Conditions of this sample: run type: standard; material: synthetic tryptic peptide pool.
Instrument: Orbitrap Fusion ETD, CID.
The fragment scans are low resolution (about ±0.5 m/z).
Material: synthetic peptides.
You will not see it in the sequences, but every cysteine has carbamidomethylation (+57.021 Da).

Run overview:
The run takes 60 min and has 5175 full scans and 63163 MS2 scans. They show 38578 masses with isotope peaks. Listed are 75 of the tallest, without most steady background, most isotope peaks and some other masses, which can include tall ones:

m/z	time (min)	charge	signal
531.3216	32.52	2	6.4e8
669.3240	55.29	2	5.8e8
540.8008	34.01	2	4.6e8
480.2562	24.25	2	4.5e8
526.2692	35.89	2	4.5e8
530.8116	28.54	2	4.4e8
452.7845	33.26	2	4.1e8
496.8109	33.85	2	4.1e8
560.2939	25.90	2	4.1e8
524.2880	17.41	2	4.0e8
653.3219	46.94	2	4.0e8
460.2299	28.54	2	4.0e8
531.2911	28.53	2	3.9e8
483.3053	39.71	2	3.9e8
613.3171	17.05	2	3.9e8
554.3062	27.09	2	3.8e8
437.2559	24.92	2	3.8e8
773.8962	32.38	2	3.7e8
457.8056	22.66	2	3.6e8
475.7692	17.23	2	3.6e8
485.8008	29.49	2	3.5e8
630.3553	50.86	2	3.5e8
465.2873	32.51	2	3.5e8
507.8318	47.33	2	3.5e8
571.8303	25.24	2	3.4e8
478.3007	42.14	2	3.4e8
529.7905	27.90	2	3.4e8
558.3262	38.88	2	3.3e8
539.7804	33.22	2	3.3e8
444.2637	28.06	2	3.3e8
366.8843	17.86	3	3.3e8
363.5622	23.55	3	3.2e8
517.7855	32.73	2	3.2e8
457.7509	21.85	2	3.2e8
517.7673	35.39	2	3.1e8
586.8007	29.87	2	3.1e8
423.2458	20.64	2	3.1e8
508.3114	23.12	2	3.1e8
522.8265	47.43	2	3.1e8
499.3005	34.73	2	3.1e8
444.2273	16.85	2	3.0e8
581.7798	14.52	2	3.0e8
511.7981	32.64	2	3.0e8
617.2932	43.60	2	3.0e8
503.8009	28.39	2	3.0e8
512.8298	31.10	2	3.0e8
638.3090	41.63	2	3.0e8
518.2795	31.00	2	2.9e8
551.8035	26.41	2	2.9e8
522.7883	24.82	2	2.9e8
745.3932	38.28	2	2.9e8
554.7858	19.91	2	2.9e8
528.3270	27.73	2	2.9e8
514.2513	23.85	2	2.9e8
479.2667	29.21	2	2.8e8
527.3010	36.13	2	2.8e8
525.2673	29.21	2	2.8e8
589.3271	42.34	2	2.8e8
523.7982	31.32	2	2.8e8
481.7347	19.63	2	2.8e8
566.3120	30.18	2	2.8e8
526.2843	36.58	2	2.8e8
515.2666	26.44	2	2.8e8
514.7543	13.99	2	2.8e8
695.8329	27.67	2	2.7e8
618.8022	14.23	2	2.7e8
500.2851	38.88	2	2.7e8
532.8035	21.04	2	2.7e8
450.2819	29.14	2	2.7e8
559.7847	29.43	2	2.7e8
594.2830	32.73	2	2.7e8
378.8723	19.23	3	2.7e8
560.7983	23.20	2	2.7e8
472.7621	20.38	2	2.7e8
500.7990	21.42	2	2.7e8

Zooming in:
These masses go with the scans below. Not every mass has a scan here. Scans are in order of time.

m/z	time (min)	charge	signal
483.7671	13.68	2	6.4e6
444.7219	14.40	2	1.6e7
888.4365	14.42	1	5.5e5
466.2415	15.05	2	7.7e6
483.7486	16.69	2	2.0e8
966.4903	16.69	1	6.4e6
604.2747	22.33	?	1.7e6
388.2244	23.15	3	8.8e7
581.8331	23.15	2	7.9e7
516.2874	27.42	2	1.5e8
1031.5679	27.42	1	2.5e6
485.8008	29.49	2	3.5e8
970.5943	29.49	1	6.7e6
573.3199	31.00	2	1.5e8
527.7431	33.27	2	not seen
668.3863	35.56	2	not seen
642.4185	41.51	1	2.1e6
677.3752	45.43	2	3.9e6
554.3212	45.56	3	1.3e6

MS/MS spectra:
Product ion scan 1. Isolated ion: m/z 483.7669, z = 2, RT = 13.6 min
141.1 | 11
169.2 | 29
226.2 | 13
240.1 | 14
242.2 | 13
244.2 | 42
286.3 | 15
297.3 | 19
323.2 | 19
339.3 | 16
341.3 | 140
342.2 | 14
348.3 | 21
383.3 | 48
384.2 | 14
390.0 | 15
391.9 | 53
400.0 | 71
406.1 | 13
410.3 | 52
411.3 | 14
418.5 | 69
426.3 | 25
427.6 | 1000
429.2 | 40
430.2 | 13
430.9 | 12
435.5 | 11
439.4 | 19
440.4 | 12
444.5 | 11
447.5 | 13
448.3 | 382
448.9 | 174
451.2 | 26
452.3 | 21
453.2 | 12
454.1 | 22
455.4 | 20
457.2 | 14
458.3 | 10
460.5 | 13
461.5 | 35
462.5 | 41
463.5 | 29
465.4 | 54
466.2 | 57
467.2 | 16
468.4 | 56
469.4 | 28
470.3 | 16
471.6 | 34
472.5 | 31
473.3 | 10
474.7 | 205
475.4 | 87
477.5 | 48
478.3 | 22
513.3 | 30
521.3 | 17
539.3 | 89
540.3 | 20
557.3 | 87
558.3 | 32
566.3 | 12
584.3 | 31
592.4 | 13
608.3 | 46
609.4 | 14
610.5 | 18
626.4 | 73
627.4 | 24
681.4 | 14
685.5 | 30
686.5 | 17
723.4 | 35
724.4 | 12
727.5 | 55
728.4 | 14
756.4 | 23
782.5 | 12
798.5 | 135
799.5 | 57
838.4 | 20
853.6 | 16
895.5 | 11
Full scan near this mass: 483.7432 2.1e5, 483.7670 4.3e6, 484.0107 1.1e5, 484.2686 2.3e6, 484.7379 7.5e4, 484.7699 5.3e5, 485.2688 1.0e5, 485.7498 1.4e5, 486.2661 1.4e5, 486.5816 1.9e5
Candidate sequences:
1. QDTPALPPK - 90%
Peak identities:
341.3,y3
474.7,parent-H2O++
513.3,b5
608.3,b6-H2O
626.4,b6
627.4,b6 13C
838.4,y8

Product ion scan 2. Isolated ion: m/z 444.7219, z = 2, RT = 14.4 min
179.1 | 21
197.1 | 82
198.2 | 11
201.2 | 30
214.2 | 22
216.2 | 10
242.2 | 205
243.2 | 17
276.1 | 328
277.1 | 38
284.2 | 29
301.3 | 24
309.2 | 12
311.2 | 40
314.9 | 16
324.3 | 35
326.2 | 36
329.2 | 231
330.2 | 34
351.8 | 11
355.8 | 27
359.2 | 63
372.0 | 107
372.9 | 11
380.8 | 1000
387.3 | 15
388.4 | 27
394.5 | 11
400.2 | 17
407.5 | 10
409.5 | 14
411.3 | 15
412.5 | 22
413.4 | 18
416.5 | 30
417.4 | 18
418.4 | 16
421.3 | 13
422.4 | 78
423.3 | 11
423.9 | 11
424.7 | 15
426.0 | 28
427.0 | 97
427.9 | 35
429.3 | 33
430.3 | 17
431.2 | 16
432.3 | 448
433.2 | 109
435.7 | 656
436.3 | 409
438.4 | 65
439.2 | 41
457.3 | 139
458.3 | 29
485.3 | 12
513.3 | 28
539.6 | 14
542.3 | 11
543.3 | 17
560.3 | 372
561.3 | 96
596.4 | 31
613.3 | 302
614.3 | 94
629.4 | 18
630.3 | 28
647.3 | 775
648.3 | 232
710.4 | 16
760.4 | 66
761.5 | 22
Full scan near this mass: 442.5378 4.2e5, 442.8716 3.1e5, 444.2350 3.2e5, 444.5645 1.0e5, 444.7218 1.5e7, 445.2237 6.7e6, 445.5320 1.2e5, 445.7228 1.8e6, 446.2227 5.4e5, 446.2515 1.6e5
Candidate sequences:
1. GALSQRPC - 99%
Peak identities:
179.1,y1
214.2,a3
242.2,b3
276.1,y2
311.2,b4-H2O
324.3,y5++
329.2,b4
380.8,y6++
432.3,y3
433.2,y3 13C
435.7,parent-H2O++
457.3,b5
458.3,b5 13C
560.3,y4
561.3,y4 13C
596.4,b6-NH3
613.3,b6
614.3,b6 13C
630.3,y5-NH3
647.3,y5
648.3,y5 13C
760.4,y6
761.5,y6 13C

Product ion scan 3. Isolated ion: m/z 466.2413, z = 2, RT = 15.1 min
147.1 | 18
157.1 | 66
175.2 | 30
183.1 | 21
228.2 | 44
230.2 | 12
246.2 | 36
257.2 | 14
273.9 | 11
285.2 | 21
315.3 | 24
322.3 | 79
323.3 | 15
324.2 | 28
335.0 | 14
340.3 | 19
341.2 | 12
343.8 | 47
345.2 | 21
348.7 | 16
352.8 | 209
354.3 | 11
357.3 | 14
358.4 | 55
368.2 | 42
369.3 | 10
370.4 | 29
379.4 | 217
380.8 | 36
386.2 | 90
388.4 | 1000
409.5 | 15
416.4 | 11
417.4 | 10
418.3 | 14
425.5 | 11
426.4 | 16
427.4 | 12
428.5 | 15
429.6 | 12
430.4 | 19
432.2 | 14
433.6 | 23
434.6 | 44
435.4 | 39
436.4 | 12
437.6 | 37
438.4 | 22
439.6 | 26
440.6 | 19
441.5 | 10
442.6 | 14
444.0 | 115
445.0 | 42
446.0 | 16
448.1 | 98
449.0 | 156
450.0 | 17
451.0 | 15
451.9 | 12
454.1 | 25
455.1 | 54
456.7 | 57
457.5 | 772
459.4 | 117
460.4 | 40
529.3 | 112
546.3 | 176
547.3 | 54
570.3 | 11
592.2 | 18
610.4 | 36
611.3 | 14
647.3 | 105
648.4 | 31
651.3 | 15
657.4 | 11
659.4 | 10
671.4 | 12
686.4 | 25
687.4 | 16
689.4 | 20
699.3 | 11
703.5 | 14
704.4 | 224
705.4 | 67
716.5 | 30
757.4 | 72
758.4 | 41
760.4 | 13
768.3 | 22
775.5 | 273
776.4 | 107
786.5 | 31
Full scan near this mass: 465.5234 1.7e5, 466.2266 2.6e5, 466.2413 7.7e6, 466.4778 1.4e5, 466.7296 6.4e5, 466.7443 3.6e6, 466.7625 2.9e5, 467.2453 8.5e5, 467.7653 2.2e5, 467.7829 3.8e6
Candidate sequences:
1. GVAGTSHFR - 99%
Peak identities:
175.2,y1
228.2,b3
285.2,b4
322.3,y2
324.2,y5++
352.8,y6++
368.2,b5-H2O
369.3,b5-H2O 13C
379.4,b8++ or y7-H2O++
386.2,b5
388.4,y7++
457.5,parent-H2O++
459.4,y3
460.4,y3 13C
529.3,y4-NH3
546.3,y4
547.3,y4 13C
610.4,b7
611.3,b7 13C
647.3,y5
648.4,y5 13C
686.4,y6-H2O
704.4,y6
705.4,y6 13C
775.5,y7
776.4,y7 13C

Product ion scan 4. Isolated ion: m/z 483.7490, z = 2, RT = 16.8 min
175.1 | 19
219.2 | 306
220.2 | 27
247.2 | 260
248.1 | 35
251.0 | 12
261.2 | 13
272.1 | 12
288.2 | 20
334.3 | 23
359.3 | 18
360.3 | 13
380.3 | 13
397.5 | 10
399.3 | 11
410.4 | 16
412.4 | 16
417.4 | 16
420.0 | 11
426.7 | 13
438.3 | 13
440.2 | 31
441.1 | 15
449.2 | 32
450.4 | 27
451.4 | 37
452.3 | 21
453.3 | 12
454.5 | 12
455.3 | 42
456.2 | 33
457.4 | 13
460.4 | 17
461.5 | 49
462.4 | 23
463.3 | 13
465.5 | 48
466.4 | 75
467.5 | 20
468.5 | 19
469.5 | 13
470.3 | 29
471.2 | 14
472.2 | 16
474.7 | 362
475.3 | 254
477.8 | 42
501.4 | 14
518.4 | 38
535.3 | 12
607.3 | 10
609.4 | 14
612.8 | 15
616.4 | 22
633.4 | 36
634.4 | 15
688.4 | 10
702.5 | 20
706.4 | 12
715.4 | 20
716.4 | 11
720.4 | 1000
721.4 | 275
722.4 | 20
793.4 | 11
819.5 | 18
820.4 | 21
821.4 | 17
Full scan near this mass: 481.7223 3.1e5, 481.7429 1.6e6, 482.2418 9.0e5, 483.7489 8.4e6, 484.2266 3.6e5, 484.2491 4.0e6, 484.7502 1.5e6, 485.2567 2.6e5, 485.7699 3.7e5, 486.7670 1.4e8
Candidate sequences:
1. FVSDGTVNK - 90%
2. FVSDGSINK - 10%
Peak identities (first sequence):
219.2,a2
247.2,b2
334.3,b3
449.2,b4
474.7,parent-H2O++
518.4,y5
616.4,y6-NH3
633.4,y6
634.4,y6 13C
720.4,y7
721.4,y7 13C
820.4,b8

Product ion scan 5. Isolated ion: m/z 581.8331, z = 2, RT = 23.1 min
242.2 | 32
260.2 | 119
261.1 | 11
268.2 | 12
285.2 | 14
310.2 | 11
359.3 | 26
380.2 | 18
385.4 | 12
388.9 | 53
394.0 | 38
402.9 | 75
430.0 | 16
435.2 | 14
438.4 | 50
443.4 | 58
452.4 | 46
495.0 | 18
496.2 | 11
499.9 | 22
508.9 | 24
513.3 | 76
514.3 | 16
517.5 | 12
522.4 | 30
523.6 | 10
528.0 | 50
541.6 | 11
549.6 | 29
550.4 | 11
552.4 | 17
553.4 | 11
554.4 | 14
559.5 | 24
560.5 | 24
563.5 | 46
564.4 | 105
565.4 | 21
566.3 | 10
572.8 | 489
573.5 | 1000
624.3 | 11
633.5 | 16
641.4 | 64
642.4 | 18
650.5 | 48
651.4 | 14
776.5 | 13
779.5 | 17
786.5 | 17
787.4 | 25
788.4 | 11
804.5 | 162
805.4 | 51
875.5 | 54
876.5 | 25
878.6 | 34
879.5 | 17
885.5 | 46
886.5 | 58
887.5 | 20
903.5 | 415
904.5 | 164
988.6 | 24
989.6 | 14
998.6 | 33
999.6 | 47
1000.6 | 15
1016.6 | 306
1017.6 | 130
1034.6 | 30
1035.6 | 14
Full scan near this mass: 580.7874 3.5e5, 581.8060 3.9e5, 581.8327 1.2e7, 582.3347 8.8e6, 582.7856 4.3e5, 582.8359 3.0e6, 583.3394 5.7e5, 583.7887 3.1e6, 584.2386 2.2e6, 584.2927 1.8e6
Candidate sequences:
1. QRVEQYVLK - 99%
Peak identities:
242.2,y2-H2O
260.2,y2
359.3,y3
513.3,b4
514.3,b4 13C
522.4,y4
523.6,y4 13C
572.8,parent-H2O++
641.4,b5
642.4,b5 13C
650.5,y5
651.4,y5 13C
787.4,b6-NH3
788.4,b6-NH3 13C
804.5,b6
805.4,b6 13C
875.5,a7
878.6,y7
879.5,y7 13C
885.5,b7-H2O
886.5,b7-NH3
887.5,b7-NH3 13C
903.5,b7
904.5,b7 13C
988.6,a8
998.6,b8-H2O
999.6,b8-NH3
1000.6,b8-NH3 13C
1016.6,b8
1017.6,b8 13C
1034.6,y8
1035.6,y8 13C

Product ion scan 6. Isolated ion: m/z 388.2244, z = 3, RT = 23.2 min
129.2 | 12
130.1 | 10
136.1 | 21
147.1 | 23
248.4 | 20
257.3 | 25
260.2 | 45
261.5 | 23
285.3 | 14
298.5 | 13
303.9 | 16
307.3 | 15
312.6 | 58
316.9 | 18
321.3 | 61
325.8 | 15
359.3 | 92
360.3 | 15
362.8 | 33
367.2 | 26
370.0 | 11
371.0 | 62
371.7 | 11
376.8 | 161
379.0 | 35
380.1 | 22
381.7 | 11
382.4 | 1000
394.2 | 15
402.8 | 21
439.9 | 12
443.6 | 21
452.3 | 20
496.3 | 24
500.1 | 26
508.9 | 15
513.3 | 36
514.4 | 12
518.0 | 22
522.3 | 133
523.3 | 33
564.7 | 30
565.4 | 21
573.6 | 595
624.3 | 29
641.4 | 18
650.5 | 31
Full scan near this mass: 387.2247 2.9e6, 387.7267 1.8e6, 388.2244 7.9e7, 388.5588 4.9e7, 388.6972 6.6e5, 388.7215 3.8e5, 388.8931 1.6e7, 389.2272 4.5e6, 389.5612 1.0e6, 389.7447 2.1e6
The same neutral mass as scan 5, in a different charge state and at about the same time. The peaks in common include scan 5's b4, y2, y3, y4 and y5.
Candidate sequences:
1. QRVEQYVLK - 99%
Peak identities:
136.1,imm. Y
147.1,y1
260.2,y2
321.3,b5++
359.3,y3
360.3,y3 13C
367.2,b3-NH3
382.4,parent-H2O+++
402.8,b6++
452.3,b7++
496.3,b4-NH3
513.3,b4
514.4,b4 13C
518.0,y8++
522.3,y4
523.3,y4 13C
624.3,b5-NH3
650.5,y5

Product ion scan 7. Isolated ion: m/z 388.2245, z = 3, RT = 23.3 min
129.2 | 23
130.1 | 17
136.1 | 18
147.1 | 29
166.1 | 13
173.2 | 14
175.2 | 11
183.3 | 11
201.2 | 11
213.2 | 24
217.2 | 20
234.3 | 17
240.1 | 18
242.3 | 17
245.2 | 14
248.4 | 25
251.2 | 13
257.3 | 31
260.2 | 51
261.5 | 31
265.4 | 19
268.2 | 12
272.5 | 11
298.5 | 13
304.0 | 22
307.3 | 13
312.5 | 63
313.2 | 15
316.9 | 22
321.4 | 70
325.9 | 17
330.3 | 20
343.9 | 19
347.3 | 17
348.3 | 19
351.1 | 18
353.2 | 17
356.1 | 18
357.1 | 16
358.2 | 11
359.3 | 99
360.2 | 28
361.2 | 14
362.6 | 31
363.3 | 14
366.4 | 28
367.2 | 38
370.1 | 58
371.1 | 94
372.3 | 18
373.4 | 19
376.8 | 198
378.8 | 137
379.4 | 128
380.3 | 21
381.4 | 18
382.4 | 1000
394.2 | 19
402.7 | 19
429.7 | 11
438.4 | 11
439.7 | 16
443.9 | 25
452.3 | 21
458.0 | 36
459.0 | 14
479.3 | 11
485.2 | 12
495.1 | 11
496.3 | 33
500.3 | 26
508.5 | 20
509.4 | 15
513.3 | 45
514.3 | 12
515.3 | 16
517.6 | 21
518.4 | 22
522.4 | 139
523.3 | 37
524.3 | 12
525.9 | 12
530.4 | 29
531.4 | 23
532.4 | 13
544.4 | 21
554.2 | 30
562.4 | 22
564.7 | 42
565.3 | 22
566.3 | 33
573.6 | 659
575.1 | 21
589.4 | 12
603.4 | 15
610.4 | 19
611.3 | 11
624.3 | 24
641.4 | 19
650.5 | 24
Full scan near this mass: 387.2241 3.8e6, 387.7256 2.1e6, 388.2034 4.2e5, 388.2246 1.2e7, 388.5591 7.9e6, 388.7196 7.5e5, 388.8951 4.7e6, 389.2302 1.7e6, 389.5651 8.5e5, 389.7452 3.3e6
Same neutral mass as scan 5, in a different charge state and at about the same time. Shared peaks include that scan's b4, y2, y3, y4 and y5.
Candidate sequences:
1. QRVEQYVLK - 99%
Peak identities:
129.2,y1-H2O
147.1,y1
260.2,y2
359.3,y3
360.2,y3 13C
382.4,parent-H2O+++
452.3,b7++
513.3,b4
514.3,b4 13C
522.4,y4
523.3,y4 13C
650.5,y5

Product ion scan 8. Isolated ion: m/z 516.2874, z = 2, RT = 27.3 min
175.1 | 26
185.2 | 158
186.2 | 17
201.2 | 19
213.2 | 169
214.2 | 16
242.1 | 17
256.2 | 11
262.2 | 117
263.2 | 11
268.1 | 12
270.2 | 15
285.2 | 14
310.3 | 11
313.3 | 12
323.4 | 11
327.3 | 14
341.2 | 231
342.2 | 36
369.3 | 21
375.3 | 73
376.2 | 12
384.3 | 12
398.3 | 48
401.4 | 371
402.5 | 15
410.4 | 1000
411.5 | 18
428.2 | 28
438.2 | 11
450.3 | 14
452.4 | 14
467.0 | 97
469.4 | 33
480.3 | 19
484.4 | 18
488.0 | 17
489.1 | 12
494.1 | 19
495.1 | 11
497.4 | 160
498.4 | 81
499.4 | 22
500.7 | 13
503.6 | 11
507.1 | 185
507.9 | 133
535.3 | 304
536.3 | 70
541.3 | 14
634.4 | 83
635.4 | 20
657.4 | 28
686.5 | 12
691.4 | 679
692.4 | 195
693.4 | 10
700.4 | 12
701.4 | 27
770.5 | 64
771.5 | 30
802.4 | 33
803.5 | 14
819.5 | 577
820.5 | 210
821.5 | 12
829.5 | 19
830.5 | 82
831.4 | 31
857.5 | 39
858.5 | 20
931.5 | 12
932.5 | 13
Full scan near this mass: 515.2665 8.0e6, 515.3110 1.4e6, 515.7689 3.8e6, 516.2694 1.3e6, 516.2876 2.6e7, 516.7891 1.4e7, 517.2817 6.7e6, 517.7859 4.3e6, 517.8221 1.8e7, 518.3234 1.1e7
Candidate sequences:
1. VIQGVCLSR - 99%
Peak identities:
175.1,y1
185.2,a2
213.2,b2
262.2,y2
341.2,b3
375.3,y3
376.2,y3 13C
398.3,b4
401.4,y7-H2O++
410.4,y7++
467.0,y8++
469.4,a5
497.4,b5
507.1,parent-H2O++
535.3,y4
536.3,y4 13C
634.4,y5
635.4,y5 13C
657.4,b6
691.4,y6
692.4,y6 13C
770.5,b7
771.5,b7 13C
802.4,y7-NH3
803.5,y7-NH3 13C
819.5,y7
820.5,y7 13C
857.5,b8
858.5,b8 13C

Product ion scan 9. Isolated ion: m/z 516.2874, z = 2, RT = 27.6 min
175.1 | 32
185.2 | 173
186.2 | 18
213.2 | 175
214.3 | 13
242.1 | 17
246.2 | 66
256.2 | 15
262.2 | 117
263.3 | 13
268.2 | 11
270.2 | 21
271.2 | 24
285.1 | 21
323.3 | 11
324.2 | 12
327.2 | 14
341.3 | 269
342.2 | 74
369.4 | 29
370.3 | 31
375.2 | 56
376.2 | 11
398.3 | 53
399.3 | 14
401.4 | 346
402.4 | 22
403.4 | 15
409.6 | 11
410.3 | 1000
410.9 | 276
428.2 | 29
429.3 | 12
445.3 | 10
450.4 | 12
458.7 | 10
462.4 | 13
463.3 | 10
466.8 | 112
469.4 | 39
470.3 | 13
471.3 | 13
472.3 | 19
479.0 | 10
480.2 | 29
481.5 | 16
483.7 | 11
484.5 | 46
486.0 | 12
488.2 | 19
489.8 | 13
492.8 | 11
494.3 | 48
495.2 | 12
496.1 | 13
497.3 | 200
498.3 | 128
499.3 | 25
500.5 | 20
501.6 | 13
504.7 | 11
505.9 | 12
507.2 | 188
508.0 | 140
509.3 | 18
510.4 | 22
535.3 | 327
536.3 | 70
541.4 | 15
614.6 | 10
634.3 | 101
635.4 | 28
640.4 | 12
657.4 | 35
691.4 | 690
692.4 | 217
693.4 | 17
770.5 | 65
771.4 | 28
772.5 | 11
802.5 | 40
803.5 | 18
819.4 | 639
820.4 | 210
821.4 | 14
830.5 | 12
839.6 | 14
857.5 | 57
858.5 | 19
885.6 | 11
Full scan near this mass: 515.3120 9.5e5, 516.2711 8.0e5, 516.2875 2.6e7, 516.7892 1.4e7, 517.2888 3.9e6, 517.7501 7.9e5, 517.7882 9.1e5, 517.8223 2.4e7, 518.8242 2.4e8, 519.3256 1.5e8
The same precursor as scan 8 and at about the same time. Shared peaks include scan 8's y2, y3, y4, y5, y6, y7, y7++ and y8++.
Candidate sequences:
1. VIQGVCLSR - 99%
Peak identities:
175.1,y1
185.2,a2
213.2,b2
262.2,y2
341.3,b3
370.3,a4
375.2,y3
376.2,y3 13C
398.3,b4
399.3,b4 13C
401.4,y7-H2O++
410.3,y7++
466.8,y8++
469.4,a5
480.2,b5-NH3
497.3,b5
507.2,parent-H2O++
535.3,y4
536.3,y4 13C
634.3,y5
635.4,y5 13C
657.4,b6
691.4,y6
692.4,y6 13C
770.5,b7
771.4,b7 13C
802.5,y7-NH3
803.5,y7-NH3 13C
819.4,y7
820.4,y7 13C
857.5,b8
858.5,b8 13C

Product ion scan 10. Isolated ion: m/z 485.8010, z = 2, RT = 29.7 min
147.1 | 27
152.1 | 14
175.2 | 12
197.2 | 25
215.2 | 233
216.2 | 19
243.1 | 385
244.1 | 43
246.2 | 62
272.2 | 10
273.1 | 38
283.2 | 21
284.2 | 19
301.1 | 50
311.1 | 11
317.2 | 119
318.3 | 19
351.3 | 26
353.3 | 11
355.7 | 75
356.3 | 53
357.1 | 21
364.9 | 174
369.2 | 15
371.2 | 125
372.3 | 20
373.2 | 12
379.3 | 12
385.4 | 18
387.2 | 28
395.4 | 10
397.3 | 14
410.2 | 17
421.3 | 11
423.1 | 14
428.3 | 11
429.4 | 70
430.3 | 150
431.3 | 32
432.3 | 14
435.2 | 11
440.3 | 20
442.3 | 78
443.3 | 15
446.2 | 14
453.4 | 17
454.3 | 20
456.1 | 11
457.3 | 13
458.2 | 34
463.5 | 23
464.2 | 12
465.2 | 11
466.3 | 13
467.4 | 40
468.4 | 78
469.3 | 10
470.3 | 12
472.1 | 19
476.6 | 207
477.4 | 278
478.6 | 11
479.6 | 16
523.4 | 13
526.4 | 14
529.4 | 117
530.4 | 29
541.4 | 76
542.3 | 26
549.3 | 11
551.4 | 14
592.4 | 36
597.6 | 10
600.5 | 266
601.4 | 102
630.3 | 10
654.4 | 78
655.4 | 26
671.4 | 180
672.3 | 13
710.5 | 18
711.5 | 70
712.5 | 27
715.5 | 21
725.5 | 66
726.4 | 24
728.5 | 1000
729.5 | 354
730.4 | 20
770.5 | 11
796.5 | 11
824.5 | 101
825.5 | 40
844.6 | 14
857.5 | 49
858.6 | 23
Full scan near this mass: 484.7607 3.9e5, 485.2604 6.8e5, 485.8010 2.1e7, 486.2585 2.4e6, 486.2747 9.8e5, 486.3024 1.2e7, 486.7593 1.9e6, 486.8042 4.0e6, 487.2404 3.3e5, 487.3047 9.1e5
Candidate sequences:
1. LEQAVLAVK - 99%
Peak identities:
147.1,y1
215.2,a2
243.1,b2
246.2,y2
317.2,y3
364.9,y7++
371.2,b3
372.3,b3 13C
429.4,y8++
430.3,y4
431.3,y4 13C
442.3,b4
443.3,b4 13C
476.6,parent-H2O++
529.4,y5
530.4,y5 13C
541.4,b5
542.3,b5 13C
600.5,y6
601.4,y6 13C
654.4,b6
655.4,b6 13C
711.5,y7-NH3
712.5,y7-NH3 13C
725.5,b7
726.4,b7 13C
728.5,y7
729.5,y7 13C
824.5,b8
825.5,b8 13C
857.5,y8
858.6,y8 13C

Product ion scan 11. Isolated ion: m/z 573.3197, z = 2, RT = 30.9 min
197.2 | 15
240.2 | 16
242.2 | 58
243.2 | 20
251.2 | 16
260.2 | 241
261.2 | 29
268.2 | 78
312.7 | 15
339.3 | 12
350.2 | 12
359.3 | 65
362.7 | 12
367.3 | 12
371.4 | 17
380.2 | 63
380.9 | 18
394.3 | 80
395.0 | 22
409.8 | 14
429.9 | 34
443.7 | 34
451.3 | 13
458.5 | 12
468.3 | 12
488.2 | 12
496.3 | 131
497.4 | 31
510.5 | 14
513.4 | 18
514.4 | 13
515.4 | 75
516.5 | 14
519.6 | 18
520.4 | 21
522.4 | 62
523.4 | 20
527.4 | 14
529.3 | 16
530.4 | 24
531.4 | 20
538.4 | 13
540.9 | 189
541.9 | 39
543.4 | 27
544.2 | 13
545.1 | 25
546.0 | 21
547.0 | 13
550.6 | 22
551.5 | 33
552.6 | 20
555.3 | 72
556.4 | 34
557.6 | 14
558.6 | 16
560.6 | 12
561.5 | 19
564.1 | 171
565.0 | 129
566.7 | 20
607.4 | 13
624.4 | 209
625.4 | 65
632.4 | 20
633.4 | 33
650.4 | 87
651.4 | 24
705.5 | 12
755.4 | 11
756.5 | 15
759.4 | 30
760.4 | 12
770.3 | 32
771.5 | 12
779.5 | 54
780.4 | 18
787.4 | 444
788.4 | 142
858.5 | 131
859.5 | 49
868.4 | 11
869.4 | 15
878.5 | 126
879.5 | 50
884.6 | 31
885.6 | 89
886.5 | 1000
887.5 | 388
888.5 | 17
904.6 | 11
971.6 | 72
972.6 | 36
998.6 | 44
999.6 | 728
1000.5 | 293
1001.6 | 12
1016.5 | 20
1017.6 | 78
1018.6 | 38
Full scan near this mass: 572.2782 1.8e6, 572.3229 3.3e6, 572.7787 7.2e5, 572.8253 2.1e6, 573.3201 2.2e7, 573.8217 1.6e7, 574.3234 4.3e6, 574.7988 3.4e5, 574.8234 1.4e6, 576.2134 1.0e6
Against scan 6, the neutral mass is about 17.03 Da lighter. Shared peaks include that scan's y2, y3, y4 and y5. Moved by the same mass, divided by the ion's charge: scan 6's b4 to 496.3, b6++ to 394.3.
Candidate sequences:
1. [-17.0265]-QRVEQYVLK - 99%
Peak identities:
242.2,y2-H2O
260.2,y2
268.2,b2
359.3,y3
394.3,b6++
496.3,b4
497.4,b4 13C
522.4,y4
523.4,y4 13C
564.1,parent-H2O++
624.4,b5
625.4,b5 13C
633.4,y5-NH3
650.4,y5
651.4,y5 13C
759.4,a6
770.3,b6-NH3
771.5,b6-NH3 13C
779.5,y6
780.4,y6 13C
787.4,b6
788.4,b6 13C
858.5,a7
878.5,y7
879.5,y7 13C
886.5,b7
887.5,b7 13C
999.6,b8
1000.5,b8 13C
1016.5,y8-H2O
1017.6,y8-NH3
1018.6,y8-NH3 13C

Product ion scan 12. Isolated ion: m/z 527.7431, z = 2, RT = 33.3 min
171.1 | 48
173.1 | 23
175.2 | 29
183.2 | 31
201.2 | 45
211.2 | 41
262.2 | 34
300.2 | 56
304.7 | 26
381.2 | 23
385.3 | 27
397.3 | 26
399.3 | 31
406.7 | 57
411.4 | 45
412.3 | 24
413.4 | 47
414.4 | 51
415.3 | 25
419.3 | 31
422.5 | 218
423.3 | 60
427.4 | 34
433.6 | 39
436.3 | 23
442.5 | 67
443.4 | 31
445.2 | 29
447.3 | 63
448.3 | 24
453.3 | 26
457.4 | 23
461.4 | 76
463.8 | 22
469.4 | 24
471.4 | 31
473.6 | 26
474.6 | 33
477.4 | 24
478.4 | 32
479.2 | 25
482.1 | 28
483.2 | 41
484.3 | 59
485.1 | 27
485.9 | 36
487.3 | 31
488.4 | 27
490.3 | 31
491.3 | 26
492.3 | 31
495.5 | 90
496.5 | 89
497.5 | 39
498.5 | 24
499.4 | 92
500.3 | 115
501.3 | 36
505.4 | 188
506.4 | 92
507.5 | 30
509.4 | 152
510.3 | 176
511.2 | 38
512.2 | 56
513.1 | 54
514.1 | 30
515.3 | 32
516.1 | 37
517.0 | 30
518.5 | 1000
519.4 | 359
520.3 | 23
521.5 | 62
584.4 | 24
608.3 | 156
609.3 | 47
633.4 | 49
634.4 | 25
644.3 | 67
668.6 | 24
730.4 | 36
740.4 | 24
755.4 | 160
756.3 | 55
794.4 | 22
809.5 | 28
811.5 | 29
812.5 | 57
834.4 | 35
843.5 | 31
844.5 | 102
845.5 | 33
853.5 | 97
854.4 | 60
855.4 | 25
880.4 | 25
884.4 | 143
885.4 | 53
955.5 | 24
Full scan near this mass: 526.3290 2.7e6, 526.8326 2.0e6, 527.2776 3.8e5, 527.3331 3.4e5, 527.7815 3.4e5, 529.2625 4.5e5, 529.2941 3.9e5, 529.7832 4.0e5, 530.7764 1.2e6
Candidate sequences:
1. VAEFWCSR - 99%
Peak identities:
171.1,b2
175.2,y1
262.2,y2
300.2,b3
447.3,b4
448.3,b4 13C
518.5,parent-H2O++
608.3,y4
609.3,y4 13C
633.4,b5
634.4,b5 13C
755.4,y5
756.3,y5 13C
880.4,b7
884.4,y6
885.4,y6 13C
955.5,y7

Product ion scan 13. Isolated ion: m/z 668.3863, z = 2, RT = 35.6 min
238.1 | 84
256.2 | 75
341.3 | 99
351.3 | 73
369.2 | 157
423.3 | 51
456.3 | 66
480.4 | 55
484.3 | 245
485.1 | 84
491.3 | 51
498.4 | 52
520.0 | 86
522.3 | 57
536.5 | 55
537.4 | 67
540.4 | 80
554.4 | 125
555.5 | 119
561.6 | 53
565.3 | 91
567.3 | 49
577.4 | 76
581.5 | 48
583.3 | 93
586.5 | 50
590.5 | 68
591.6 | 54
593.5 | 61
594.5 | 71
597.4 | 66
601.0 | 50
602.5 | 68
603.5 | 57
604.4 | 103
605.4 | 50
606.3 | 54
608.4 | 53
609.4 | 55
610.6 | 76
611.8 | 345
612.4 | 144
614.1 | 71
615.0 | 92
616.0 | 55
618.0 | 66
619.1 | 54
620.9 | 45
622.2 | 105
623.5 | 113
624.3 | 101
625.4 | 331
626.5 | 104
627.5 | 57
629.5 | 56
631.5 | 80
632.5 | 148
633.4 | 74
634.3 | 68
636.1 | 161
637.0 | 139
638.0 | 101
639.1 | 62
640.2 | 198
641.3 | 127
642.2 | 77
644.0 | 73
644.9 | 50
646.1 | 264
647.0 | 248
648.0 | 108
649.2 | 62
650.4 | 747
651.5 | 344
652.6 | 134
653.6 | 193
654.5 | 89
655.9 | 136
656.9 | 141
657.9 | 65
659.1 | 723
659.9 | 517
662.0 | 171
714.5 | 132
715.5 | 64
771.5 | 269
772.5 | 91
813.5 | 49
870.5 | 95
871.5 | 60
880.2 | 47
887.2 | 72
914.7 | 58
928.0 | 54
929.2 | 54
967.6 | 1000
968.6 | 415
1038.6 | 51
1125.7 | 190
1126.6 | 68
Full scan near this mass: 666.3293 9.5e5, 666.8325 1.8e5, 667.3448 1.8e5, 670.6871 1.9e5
Candidate sequences:
1. LPSAPVGPVITER - 99%
Peak identities:
341.3,a4
351.3,b4-H2O
369.2,b4
484.3,y9++
520.0,y10++
537.4,a6
565.3,b6
604.4,b7-H2O
605.4,b7-H2O 13C
611.8,y12++
622.2,b7
659.1,parent-H2O++
714.5,y6
715.5,y6 13C
771.5,y7
772.5,y7 13C
870.5,y8
871.5,y8 13C
967.6,y9
968.6,y9 13C
1038.6,y10
1125.7,y11
1126.6,y11 13C

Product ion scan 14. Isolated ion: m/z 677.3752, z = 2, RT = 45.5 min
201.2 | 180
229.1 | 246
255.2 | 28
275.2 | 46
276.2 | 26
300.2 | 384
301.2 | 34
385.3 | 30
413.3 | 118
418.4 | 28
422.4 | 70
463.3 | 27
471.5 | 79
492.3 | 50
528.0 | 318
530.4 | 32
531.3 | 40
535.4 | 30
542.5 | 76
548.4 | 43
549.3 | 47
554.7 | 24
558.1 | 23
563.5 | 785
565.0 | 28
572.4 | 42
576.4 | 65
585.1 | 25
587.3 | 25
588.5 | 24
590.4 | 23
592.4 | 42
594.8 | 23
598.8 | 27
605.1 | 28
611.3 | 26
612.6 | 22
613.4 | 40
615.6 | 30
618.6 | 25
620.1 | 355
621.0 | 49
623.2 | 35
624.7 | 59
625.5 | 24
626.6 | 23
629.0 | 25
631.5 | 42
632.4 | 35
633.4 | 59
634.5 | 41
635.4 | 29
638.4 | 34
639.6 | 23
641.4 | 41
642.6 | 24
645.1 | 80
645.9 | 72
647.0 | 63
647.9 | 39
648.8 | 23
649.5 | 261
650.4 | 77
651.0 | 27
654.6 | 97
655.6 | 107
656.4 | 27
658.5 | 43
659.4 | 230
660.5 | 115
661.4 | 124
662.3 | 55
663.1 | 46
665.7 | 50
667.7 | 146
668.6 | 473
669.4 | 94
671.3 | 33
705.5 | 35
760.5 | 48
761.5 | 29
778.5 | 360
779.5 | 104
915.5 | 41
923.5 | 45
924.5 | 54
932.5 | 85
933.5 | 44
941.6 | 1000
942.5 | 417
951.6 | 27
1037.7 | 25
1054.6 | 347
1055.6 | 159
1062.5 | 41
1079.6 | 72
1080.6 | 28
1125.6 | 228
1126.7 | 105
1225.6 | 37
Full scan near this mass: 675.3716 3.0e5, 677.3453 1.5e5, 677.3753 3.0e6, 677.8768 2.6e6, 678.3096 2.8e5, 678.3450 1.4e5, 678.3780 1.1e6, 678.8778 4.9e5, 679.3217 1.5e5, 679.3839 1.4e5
Candidate sequences:
1. DLALYENLFKK - 99%
Peak identities:
201.2,a2
229.1,b2
275.2,y2
300.2,b3
385.3,a4
413.3,b4
422.4,y3
528.0,y8++
535.4,y4
548.4,a5
563.5,y9++
576.4,b5
620.1,y10++
631.5,y5-H2O
649.5,y5
650.4,y5 13C
668.6,parent-H2O++
705.5,b6
760.5,y6-H2O
778.5,y6
779.5,y6 13C
915.5,b8-NH3
923.5,y7-H2O
924.5,y7-NH3
932.5,b8
933.5,b8 13C
941.6,y7
942.5,y7 13C
1054.6,y8
1055.6,y8 13C
1062.5,b9-NH3
1079.6,b9
1080.6,b9 13C
1125.6,y9
1126.7,y9 13C

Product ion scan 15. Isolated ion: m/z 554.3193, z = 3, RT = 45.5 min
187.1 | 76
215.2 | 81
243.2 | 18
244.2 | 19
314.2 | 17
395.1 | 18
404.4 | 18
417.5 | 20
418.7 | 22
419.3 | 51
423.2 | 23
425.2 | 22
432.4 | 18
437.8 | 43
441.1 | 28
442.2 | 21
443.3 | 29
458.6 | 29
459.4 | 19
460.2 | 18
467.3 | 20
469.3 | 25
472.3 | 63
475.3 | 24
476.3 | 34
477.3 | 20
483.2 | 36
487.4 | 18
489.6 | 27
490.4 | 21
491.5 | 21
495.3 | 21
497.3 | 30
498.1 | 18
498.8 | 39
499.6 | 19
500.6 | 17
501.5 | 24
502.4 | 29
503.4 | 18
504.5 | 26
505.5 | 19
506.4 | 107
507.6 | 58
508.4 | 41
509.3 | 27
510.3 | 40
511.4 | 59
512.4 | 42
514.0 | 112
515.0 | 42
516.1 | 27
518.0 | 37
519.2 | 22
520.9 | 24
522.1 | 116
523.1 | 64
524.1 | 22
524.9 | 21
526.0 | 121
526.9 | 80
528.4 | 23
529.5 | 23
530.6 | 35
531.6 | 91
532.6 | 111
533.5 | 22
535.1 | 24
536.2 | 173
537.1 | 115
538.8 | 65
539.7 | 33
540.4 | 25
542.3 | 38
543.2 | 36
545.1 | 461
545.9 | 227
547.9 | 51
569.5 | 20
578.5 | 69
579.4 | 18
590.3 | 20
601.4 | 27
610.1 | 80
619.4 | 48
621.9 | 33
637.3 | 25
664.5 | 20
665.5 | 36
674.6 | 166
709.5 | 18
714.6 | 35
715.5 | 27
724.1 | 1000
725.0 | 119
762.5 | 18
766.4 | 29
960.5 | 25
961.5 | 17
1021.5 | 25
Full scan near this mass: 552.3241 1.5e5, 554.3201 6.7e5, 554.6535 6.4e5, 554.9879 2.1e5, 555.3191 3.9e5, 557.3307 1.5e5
Candidate sequences:
1. TLVEFPQKVLSPFR - 99%
Peak identities:
215.2,b2
419.3,y3
443.3,b4
506.4,y4
522.1,b9++
536.2,y9++
610.1,y10++
619.4,y5
674.6,y11++
724.1,y12++

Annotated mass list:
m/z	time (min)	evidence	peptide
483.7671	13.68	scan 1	QDTPALPPK
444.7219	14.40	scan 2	GALSQRPC
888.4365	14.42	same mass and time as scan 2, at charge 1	GALSQRPC
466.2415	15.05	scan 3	GVAGTSHFR
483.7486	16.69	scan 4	FVSDGTVNK
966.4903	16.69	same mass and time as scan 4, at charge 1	FVSDGTVNK
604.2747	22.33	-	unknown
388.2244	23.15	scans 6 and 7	QRVEQYVLK
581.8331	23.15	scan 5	QRVEQYVLK
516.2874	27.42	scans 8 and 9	VIQGVCLSR
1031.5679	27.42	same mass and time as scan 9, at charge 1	VIQGVCLSR
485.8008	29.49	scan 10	LEQAVLAVK
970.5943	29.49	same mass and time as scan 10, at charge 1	LEQAVLAVK
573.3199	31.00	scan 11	[-17.0265]-QRVEQYVLK
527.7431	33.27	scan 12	VAEFWCSR
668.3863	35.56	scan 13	LPSAPVGPVITER
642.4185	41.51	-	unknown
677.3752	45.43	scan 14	DLALYENLFKK
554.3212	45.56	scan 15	TLVEFPQKVLSPFR